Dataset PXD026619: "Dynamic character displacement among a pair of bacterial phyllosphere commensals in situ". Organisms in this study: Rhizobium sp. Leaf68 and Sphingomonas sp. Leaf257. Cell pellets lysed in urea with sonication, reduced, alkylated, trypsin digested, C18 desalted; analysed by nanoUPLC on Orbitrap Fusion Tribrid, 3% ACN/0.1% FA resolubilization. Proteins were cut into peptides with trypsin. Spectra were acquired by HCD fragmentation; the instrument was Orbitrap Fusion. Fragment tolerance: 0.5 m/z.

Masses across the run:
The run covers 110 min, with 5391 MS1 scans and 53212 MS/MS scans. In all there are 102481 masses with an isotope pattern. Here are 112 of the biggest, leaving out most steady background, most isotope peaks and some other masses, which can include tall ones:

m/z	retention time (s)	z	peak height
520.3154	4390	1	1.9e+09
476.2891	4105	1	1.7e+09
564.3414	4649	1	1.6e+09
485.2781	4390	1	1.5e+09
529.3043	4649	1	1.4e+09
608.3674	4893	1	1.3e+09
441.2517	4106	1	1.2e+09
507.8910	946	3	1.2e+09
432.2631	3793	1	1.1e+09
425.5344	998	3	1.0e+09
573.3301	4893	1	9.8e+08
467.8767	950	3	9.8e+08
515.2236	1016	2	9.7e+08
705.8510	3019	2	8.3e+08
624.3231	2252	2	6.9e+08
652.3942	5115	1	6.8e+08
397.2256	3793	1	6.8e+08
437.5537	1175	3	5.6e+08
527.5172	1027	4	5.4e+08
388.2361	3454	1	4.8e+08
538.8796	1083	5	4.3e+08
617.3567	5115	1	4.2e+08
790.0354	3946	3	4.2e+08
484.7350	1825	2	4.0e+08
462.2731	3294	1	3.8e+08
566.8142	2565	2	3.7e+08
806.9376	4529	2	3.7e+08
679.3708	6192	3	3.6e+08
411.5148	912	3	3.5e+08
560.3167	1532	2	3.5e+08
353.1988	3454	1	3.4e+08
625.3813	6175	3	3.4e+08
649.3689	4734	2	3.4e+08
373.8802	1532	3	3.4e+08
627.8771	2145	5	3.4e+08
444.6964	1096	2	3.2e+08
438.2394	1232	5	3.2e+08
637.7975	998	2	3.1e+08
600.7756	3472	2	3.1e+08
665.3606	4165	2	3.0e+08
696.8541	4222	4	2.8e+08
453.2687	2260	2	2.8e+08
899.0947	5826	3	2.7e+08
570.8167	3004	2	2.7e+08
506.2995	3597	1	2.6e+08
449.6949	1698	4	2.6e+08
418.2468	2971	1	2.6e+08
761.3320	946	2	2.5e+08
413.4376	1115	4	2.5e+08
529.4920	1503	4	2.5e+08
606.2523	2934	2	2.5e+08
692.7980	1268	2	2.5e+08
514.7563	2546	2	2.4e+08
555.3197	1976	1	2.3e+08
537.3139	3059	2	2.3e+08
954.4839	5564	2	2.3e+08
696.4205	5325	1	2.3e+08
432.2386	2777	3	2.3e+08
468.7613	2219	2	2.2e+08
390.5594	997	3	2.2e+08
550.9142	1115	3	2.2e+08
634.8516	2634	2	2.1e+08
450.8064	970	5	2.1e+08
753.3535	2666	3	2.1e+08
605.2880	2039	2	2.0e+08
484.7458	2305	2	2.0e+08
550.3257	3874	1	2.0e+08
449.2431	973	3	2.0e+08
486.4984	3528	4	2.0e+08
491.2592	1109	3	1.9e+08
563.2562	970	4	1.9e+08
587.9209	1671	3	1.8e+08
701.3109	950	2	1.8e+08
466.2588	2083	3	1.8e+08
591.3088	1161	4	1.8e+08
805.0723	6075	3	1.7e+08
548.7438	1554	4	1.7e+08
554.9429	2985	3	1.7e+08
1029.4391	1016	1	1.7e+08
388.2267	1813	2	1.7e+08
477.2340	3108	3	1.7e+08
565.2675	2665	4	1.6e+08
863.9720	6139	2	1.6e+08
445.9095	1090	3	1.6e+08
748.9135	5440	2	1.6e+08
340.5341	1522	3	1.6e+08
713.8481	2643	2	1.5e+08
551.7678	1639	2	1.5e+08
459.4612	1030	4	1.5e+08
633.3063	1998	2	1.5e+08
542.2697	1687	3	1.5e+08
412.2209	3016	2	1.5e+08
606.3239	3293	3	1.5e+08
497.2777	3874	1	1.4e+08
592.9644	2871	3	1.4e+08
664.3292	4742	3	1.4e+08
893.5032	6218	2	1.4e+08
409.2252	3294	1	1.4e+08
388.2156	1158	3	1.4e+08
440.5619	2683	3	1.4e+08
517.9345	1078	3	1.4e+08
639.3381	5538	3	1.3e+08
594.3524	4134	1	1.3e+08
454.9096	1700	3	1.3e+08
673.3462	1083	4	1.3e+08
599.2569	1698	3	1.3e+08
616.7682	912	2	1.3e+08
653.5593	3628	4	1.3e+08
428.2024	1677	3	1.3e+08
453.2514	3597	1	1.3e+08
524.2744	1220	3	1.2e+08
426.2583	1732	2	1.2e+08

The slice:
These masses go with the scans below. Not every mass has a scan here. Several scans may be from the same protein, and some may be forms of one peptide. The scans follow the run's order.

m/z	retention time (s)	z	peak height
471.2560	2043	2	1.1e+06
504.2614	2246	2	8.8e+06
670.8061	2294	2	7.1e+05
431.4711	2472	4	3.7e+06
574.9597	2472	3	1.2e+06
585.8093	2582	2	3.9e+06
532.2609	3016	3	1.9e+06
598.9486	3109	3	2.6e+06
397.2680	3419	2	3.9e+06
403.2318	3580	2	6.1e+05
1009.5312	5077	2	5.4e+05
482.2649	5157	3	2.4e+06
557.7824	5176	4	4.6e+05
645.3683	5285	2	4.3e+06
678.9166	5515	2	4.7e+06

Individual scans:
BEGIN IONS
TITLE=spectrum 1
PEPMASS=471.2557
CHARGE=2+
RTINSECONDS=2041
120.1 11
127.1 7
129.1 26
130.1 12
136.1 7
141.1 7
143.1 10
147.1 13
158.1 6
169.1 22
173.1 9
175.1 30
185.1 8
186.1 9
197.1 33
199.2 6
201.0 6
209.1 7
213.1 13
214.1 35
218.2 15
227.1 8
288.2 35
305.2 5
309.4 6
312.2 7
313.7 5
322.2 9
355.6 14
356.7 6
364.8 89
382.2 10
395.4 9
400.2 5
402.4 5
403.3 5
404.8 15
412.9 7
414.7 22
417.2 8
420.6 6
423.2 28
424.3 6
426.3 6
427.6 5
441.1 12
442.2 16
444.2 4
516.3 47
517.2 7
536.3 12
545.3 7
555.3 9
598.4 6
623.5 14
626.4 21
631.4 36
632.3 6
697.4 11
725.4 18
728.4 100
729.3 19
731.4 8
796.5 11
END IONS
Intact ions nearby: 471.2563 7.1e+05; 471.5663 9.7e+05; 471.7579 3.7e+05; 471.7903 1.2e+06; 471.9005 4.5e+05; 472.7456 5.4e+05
Fragment annotation: 158.1 = y1-NH3, 175.1 = y1, 186.1 = a2, 197.1 = b2-NH3, 214.1 = b2, 288.2 = y2, 364.8 = y6(2+), 400.2 = y3-NH3, 417.2 = y3, 426.3 = b4, 516.3 = y4, 517.2 = y4 iso1, 631.4 = y5, 632.3 = y5 iso1, 728.4 = y6, 729.3 = y6 iso1
Candidates, best first:
* VNPDVELR, 0.99
Source protein: Diaminopimelate decarboxylase (SB4_16565, A0A147IL13, Sphingomonas sanguinis)

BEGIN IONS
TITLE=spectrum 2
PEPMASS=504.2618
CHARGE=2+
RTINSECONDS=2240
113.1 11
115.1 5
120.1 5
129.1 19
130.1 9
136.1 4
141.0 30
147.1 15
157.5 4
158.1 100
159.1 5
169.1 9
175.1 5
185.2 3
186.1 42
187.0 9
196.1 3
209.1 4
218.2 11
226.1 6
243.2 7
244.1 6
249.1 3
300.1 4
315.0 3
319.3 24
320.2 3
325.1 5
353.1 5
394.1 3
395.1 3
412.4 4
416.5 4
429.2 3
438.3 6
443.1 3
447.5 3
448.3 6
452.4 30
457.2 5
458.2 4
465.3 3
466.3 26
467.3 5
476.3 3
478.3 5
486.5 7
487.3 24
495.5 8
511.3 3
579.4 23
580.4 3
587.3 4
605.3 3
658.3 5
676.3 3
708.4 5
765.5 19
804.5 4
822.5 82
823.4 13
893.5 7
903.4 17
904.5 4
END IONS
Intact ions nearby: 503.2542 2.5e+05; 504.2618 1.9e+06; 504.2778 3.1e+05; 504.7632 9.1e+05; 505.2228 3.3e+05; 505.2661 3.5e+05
Fragment annotation: 120.1 = immonium F, 129.1 = y1-H2O, 147.1 = y1, 158.1 = a2, 169.1 = b2-NH3, 186.1 = b2, 218.2 = y2, 226.1 = b3-NH3, 243.2 = b3, 300.1 = b4, 319.3 = y3, 429.2 = b5, 448.3 = y4-H2O, 466.3 = y4, 467.3 = y4 iso1, 579.4 = y5, 580.4 = y5 iso1, 708.4 = y6, 765.5 = y7, 804.5 = y8-H2O, 822.5 = y8, 823.4 = y8 iso1, 893.5 = y9
Candidates, best first:
* NAGGELFTAK, 0.99
Source protein: 2-nitropropane dioxygenase (NS258_01135, A0A147JD30, Sphingomonas sanguinis)

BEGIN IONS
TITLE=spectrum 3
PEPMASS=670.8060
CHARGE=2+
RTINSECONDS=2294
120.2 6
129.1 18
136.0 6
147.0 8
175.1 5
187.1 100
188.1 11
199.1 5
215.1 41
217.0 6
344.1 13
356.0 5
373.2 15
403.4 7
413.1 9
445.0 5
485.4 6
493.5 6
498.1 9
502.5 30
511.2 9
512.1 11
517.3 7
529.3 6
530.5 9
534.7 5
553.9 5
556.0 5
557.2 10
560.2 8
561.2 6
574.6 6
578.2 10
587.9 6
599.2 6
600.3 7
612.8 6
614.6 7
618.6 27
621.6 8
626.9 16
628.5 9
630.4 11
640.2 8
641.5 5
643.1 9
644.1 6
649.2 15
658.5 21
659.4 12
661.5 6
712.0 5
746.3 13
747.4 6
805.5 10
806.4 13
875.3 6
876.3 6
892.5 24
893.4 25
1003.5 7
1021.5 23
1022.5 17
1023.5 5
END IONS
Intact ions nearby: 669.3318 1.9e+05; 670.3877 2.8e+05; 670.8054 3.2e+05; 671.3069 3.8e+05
Fragment annotation: nothing assigned
Candidates, best first: unknown

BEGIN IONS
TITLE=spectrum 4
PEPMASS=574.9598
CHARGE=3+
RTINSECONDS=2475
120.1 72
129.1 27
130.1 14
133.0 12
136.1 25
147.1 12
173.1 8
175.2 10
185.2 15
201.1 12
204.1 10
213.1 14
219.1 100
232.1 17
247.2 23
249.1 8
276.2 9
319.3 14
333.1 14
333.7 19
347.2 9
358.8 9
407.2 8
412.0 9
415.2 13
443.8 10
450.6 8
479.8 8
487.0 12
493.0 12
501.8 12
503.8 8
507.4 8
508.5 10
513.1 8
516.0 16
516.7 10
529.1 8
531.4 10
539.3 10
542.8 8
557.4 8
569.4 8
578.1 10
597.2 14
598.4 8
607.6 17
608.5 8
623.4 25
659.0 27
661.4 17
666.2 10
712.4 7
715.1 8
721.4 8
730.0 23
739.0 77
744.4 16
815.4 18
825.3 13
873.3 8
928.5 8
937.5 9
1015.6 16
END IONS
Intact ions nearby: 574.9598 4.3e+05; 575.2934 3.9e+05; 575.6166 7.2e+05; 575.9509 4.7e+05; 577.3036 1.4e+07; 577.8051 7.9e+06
Fragment annotation: 120.1 = immonium F, 129.1 = y1-H2O, 147.1 = y1, 219.1 = a2, 247.2 = b2, 407.2 = b3, 508.5 = y9(2+), 623.4 = y11(2+), 659.0 = y12(2+), 739.0 = y13(2+), 744.4 = y6, 815.4 = y7, 928.5 = y8, 1015.6 = y9
Candidates, best first:
* FVC(cam)ATESIAHANFKK, 0.99
Source protein: 2-nitropropane dioxygenase (NS258_01135, A0A147JD30, Sphingomonas sanguinis)

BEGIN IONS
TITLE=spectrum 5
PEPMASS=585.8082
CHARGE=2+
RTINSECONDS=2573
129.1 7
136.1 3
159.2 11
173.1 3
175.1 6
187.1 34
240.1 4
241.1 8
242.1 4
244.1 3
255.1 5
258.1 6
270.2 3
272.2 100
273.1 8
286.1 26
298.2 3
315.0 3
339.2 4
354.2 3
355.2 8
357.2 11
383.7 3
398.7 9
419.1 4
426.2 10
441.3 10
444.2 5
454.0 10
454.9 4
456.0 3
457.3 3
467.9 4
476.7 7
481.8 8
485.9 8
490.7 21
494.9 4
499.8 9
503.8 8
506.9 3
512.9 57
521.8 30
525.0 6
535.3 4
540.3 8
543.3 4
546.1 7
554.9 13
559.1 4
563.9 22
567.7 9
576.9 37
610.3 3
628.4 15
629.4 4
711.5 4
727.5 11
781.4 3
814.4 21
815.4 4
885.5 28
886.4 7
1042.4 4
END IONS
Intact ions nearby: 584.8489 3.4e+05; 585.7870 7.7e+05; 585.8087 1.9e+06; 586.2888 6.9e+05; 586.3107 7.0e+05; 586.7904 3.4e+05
Fragment annotation: 159.2 = a2, 175.1 = y1, 187.1 = b2, 255.1 = y2-NH3, 258.1 = a3, 272.2 = y2, 286.1 = b3, 339.2 = b4-H2O, 357.2 = b4, 426.2 = b5-H2O, 444.2 = b5, 543.3 = b6, 576.9 = p-H2O(2+), 610.3 = y5-H2O, 628.4 = y5, 629.4 = y5 iso1, 727.5 = y6, 814.4 = y7, 815.4 = y7 iso1, 885.5 = y8, 886.4 = y8 iso1
Candidates, best first:
* DAVASVQIDPR, 0.99
Source protein: 2-nitropropane dioxygenase (NS258_01135, A0A147JD30, Sphingomonas sanguinis)

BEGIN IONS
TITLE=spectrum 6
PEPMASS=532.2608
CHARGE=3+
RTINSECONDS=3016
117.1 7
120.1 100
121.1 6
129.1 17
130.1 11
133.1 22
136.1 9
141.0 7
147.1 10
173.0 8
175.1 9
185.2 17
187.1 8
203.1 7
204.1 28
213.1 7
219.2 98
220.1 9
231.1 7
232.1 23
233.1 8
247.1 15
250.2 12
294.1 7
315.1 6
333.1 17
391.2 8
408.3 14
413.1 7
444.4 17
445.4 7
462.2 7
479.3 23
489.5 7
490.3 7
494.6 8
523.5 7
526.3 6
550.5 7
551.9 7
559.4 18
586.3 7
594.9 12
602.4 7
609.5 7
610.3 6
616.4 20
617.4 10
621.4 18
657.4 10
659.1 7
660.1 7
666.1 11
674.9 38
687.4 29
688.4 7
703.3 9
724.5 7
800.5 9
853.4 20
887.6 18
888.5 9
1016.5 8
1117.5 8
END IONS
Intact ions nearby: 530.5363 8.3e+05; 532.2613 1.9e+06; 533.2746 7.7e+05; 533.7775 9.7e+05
Compared with scan 4, this peptide measures about 128.10 Da lighter. Recurring here: scan 4's b2 and y1. Shifted by that mass, divided by the ion's charge: scan 4's y6 to 616.4 (y5 here), y7 to 687.4 (y6 here), y8 to 800.5 (y7 here), y9 to 887.6 (y8 here), y9(2+) to 444.4 (y8(2+) here).
Fragment annotation: 120.1 = immonium F, 129.1 = y1-H2O, 147.1 = y1, 219.2 = a2, 247.1 = b2, 294.1 = y2, 408.3 = y3, 444.4 = y8(2+), 462.2 = y4-NH3, 479.3 = y4, 526.3 = p-H2O(3+), 616.4 = y5, 617.4 = y5 iso1, 666.1 = y12-H2O(2+), 674.9 = y12(2+), 687.4 = y6, 688.4 = y6 iso1, 724.5 = y13(2+), 800.5 = y7, 887.6 = y8, 888.5 = y8 iso1, 1016.5 = y9, 1117.5 = y10
Candidates, best first:
* FVC(cam)ATESIAHANFK, 0.99
Source protein: 2-nitropropane dioxygenase (NS258_01135, A0A147JD30, Sphingomonas sanguinis)

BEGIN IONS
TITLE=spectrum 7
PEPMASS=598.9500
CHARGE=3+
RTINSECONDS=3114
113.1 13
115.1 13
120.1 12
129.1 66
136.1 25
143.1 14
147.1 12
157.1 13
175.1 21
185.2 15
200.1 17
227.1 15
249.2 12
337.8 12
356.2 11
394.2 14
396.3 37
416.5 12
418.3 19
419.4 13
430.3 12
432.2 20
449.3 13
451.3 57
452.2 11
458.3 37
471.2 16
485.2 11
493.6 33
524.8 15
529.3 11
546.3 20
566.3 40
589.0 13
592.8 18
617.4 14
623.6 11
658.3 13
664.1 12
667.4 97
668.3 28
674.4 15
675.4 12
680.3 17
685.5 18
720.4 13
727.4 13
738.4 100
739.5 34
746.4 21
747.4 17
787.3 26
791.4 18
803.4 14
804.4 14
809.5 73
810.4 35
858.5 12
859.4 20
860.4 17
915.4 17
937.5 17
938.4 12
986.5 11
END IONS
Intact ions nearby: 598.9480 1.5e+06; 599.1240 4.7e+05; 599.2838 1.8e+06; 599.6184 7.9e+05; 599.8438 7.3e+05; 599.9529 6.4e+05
Fragment annotation: 136.1 = immonium Y, 175.1 = y1, 394.2 = b7(2+), 432.2 = b4, 451.3 = y3, 452.2 = y3 iso1, 458.3 = b9(2+), 493.6 = b10(2+), 529.3 = b5 or b11(2+), 566.3 = y4, 658.3 = b6, 667.4 = y5, 668.3 = y5 iso1, 738.4 = y6, 739.5 = y6 iso1, 787.3 = b7, 791.4 = y7-H2O, 809.5 = y7, 810.4 = y7 iso1, 858.5 = b8, 915.4 = b9, 937.5 = y9, 938.4 = y9 iso1, 986.5 = b10
Candidates, best first:
* GMKDPEEAGAAATDYLR, 0.99
Source protein: Acyl-CoA dehydrogenase C-terminal domain-containing protein (N4G62_05450, A0ABU5LP38, Sphingomonas sanguinis)

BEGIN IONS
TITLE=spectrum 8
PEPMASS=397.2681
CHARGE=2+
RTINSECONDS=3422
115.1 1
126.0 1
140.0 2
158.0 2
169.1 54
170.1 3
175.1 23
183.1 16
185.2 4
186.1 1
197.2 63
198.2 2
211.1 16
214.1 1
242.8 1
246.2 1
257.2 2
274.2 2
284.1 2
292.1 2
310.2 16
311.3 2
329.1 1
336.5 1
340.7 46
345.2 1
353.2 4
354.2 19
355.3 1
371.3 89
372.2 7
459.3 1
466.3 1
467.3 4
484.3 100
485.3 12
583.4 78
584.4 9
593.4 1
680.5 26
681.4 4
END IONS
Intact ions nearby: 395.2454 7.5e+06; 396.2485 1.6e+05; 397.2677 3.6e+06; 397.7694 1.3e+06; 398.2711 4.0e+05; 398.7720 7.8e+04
Fragment annotation: 175.1 = y1, 183.1 = a2, 211.1 = b2, 310.2 = b3, 340.7 = y6(2+), 353.2 = y3-H2O, 354.2 = y3-NH3, 355.3 = y3-NH3 iso1, 371.3 = y3, 372.2 = y3 iso1, 467.3 = y4-NH3, 484.3 = y4, 485.3 = y4 iso1, 583.4 = y5, 584.4 = y5 iso1, 680.5 = y6, 681.4 = y6 iso1
Candidates, best first:
* LPVIPVR, 0.99
Source protein: 2-nitropropane dioxygenase (NS258_01135, A0A147JD30, Sphingomonas sanguinis)

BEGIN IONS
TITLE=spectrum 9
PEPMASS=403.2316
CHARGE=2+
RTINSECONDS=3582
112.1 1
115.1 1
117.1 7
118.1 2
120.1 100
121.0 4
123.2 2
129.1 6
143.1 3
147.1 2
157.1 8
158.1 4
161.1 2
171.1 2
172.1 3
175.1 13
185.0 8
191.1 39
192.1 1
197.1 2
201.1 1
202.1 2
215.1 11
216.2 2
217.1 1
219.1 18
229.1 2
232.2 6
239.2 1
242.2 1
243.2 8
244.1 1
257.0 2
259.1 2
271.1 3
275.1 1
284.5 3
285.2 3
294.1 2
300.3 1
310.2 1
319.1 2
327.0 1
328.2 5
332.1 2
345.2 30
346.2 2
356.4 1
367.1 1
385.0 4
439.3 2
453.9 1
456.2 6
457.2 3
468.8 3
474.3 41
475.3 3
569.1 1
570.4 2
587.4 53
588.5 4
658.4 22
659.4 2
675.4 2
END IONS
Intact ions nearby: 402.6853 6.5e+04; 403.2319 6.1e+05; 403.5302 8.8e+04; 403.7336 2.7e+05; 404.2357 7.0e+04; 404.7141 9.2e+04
Fragment annotation: 157.1 = y1-H2O, 175.1 = y1, 191.1 = a2, 215.1 = y2-NH3, 219.1 = b2, 232.2 = y2, 328.2 = y3-NH3, 345.2 = y3, 456.2 = y4-H2O, 474.3 = y4, 475.3 = y4 iso1, 587.4 = y5, 588.5 = y5 iso1, 658.4 = y6, 659.4 = y6 iso1
Candidates, best first:
* FAIELGR, 0.95
Source protein: Diaminopimelate decarboxylase (SB4_16565, A0A147IL13, Sphingomonas sanguinis)

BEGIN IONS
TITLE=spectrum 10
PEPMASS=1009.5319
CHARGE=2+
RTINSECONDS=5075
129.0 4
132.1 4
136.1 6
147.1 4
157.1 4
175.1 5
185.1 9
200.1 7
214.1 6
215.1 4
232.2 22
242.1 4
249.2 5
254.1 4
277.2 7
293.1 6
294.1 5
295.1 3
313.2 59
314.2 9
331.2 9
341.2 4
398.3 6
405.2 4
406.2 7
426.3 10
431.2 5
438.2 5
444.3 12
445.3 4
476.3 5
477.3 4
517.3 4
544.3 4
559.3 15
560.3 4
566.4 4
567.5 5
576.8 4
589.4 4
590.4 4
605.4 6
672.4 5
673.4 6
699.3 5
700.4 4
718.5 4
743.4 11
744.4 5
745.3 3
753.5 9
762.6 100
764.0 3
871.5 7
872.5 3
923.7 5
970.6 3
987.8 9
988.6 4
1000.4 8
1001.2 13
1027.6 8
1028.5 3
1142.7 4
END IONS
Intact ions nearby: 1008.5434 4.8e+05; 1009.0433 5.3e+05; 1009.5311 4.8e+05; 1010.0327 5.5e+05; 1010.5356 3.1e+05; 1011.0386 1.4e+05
Fragment annotation: 136.1 = immonium Y, 175.1 = y1, 185.1 = b2, 214.1 = y2-H2O, 232.2 = y2, 313.2 = b3, 331.2 = y3, 398.3 = a4, 426.3 = b4, 444.3 = y4, 445.3 = y4 iso1, 559.3 = y5, 560.3 = y5 iso1, 589.4 = b5, 672.4 = y6, 718.5 = b6, 743.4 = y7, 744.4 = y7 iso1, 871.5 = y8, 872.5 = y8 iso1, 970.6 = y9, 1000.4 = p-H2O(2+), 1027.6 = y10, 1028.5 = y10 iso1, 1142.7 = y11
Candidates, best first:
* IAQIYEGTN(deam)GVQALDLVGR, 0.90
Source protein: Acyl-CoA dehydrogenase C-terminal domain-containing protein (N4G62_05450, A0ABU5LP38, Sphingomonas sanguinis)

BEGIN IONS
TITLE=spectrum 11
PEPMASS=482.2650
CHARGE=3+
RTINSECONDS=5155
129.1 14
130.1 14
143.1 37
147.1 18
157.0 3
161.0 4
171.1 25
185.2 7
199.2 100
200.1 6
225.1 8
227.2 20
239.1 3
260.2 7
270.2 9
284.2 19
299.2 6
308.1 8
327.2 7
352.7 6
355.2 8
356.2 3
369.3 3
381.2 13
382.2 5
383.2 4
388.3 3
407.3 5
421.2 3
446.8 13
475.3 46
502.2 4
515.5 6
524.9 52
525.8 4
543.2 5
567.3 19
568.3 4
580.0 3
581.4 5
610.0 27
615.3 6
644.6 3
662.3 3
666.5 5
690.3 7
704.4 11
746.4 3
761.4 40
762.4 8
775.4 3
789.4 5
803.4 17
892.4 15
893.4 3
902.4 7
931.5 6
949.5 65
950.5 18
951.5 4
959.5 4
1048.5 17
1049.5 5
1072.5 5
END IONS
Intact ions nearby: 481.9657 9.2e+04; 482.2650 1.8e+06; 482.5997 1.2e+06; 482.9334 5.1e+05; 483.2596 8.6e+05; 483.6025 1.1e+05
Fragment annotation: 129.1 = y1-H2O, 147.1 = y1, 199.2 = a2, 227.2 = b2, 260.2 = y2, 284.2 = b3, 352.7 = y5(2+), 369.3 = a4, 381.2 = y6(2+), 407.3 = y3, 446.8 = y7(2+), 475.3 = y8(2+), 524.9 = y9(2+), 567.3 = y4, 568.3 = y4 iso1, 581.4 = y10(2+), 610.0 = y11(2+), 704.4 = y5, 761.4 = y6, 762.4 = y6 iso1, 892.4 = y7, 893.4 = y7 iso1, 949.5 = y8, 950.5 = y8 iso1, 1048.5 = y9, 1049.5 = y9 iso1
Candidates, best first:
* LLGLVGMGHC(cam)FLK, 0.99
Source protein: Acyl-CoA dehydrogenase C-terminal domain-containing protein (N4G62_05450, A0ABU5LP38, Sphingomonas sanguinis)

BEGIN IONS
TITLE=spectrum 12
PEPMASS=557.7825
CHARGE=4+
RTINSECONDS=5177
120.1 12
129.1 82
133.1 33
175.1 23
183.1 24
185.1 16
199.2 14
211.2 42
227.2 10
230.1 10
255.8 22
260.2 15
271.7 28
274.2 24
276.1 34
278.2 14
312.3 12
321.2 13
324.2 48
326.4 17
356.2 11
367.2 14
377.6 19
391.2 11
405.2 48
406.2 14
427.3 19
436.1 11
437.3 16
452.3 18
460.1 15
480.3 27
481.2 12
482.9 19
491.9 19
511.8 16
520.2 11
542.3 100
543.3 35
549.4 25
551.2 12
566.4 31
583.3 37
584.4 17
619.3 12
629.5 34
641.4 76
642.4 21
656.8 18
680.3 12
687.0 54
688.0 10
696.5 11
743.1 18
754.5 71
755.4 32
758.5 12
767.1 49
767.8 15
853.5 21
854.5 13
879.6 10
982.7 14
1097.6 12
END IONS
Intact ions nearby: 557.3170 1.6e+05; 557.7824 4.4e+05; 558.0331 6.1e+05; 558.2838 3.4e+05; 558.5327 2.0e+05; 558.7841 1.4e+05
Fragment annotation: 175.1 = y1, 260.2 = b2, 271.7 = y4(2+), 274.2 = y2, 321.2 = y5(2+), 405.2 = y3, 406.2 = y3 iso1, 427.3 = y7(2+), 491.9 = y8(2+), 542.3 = y4, 543.3 = y4 iso1, 549.4 = y9(2+) or y13(3+), 566.4 = b9(2+), 583.3 = b5, 584.4 = b5 iso1, 629.5 = y10(2+), 641.4 = y5, 642.4 = y5 iso1, 687.0 = y11(2+), 696.5 = b6, 754.5 = y6, 755.4 = y6 iso1, 767.1 = y12(2+), 853.5 = y7, 854.5 = y7 iso1, 982.7 = y8, 1097.6 = y9
Candidates, best first:
* MKPLLIC(cam)DC(cam)DEVLVHMVR, 0.99
Source protein: HAD family hydrolase (N4G62_09790, A0ABU5LQW3, Sphingomonas sanguinis)

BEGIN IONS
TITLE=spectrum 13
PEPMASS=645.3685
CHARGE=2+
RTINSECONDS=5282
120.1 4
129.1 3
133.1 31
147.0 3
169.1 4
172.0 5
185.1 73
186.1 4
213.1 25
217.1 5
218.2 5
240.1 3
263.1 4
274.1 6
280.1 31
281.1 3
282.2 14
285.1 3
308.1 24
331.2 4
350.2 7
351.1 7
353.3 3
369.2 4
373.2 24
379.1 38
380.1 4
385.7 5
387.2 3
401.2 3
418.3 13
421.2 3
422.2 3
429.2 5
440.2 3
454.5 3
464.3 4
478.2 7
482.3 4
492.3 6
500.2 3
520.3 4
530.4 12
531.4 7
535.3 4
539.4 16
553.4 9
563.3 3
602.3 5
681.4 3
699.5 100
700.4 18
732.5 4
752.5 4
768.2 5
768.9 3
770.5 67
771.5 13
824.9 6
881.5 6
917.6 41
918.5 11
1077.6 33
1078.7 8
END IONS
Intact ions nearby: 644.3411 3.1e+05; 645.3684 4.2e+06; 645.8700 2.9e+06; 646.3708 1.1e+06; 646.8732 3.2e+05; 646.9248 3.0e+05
Fragment annotation: 120.1 = immonium F, 129.1 = y1-H2O, 147.0 = y1, 185.1 = a2, 213.1 = b2, 218.2 = y2, 331.2 = y3, 373.2 = b3, 385.7 = y8(2+), 401.2 = y4-NH3, 418.3 = y4, 492.3 = a4, 520.3 = b4, 530.4 = y10-H2O(2+), 531.4 = y5, 539.4 = y10(2+), 563.3 = a5, 602.3 = y6, 681.4 = y7-H2O, 699.5 = y7, 700.4 = y7 iso1, 752.5 = y8-H2O, 770.5 = y8, 771.5 = y8 iso1, 917.6 = y9, 918.5 = y9 iso1, 1077.6 = y10, 1078.7 = y10 iso1
Candidates, best first:
* VIC(cam)FAPALSLAK, 0.99
Source protein: 2-nitropropane dioxygenase (NS258_01135, A0A147JD30, Sphingomonas sanguinis)

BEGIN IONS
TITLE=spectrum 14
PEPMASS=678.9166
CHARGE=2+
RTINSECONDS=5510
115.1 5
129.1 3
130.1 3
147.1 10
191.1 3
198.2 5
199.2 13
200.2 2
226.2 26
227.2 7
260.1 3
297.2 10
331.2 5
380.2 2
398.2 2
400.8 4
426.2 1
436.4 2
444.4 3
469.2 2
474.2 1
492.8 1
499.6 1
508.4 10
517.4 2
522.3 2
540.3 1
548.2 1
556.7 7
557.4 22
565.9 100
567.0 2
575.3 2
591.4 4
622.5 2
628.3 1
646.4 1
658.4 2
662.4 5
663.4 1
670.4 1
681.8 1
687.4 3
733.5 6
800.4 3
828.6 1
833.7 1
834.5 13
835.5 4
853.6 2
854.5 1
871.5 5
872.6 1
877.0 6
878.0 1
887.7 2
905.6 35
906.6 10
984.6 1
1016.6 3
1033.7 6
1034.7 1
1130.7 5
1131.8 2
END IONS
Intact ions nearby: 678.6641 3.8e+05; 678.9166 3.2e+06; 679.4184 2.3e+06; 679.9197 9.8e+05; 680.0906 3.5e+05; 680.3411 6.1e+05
Fragment annotation: 129.1 = y1-H2O, 147.1 = y1, 199.2 = a2, 227.2 = b2, 260.1 = y2, 331.2 = y3, 444.4 = y4, 508.4 = y10-H2O(2+), 517.4 = y10(2+), 565.9 = y11(2+), 591.4 = y5, 622.5 = y12(2+), 662.4 = y6, 663.4 = y6 iso1, 733.5 = y7, 834.5 = y8, 835.5 = y8 iso1, 905.6 = y9, 906.6 = y9 iso1, 1016.6 = y10-NH3, 1033.7 = y10, 1034.7 = y10 iso1, 1130.7 = y11, 1131.8 = y11 iso1
Candidates, best first:
* ILPQATAAFLAIK, 0.99
Source protein: Acyl-CoA dehydrogenase C-terminal domain-containing protein (N4G62_05450, A0ABU5LP38, Sphingomonas sanguinis)

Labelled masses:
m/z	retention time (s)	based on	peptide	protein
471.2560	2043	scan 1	VNPDVELR	Diaminopimelate decarboxylase (A0A147IL13)
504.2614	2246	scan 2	NAGGELFTAK	2-nitropropane dioxygenase (A0A147JD30)
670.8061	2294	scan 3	no label	-
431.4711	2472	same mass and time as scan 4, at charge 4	FVC(cam)ATESIAHANFKK	2-nitropropane dioxygenase (A0A147JD30)
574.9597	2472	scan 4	FVC(cam)ATESIAHANFKK	2-nitropropane dioxygenase (A0A147JD30)
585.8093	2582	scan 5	DAVASVQIDPR	2-nitropropane dioxygenase (A0A147JD30)
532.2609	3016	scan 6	FVC(cam)ATESIAHANFK	2-nitropropane dioxygenase (A0A147JD30)
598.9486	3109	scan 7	GMKDPEEAGAAATDYLR	Acyl-CoA dehydrogenase C-terminal domain-containing protein (A0ABU5LP38)
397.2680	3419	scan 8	LPVIPVR	2-nitropropane dioxygenase (A0A147JD30)
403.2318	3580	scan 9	FAIELGR	Diaminopimelate decarboxylase (A0A147IL13)
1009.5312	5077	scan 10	IAQIYEGTN(deam)GVQALDLVGR	Acyl-CoA dehydrogenase C-terminal domain-containing protein (A0ABU5LP38)
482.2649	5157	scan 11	LLGLVGMGHC(cam)FLK	Acyl-CoA dehydrogenase C-terminal domain-containing protein (A0ABU5LP38)
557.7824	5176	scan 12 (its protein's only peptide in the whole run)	MKPLLIC(cam)DC(cam)DEVLVHMVR	HAD family hydrolase (A0ABU5LQW3) (rests on one peptide)
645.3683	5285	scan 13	VIC(cam)FAPALSLAK	2-nitropropane dioxygenase (A0A147JD30)
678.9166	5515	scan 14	ILPQATAAFLAIK	Acyl-CoA dehydrogenase C-terminal domain-containing protein (A0ABU5LP38)

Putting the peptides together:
- Scans 1 and 9: 2 peptides of Diaminopimelate decarboxylase (SB4_16565, A0A147IL13, Sphingomonas sanguinis). These scans cover residues 152-159 and 277-283 of its 409 residues.
- Scans 2, 4, 5, 6, 8 and 13: 6 peptides of 2-nitropropane dioxygenase (NS258_01135, A0A147JD30, Sphingomonas sanguinis). These scans cover residues 113-124, 196-210, 219-236 and 240-249 of its 328 residues.
- Scans 7, 10, 11 and 14: 4 peptides of Acyl-CoA dehydrogenase C-terminal domain-containing protein (N4G62_05450, A0ABU5LP38, Sphingomonas sanguinis). These scans cover residues 435-453, 510-539 and 572-584 of its 598 residues.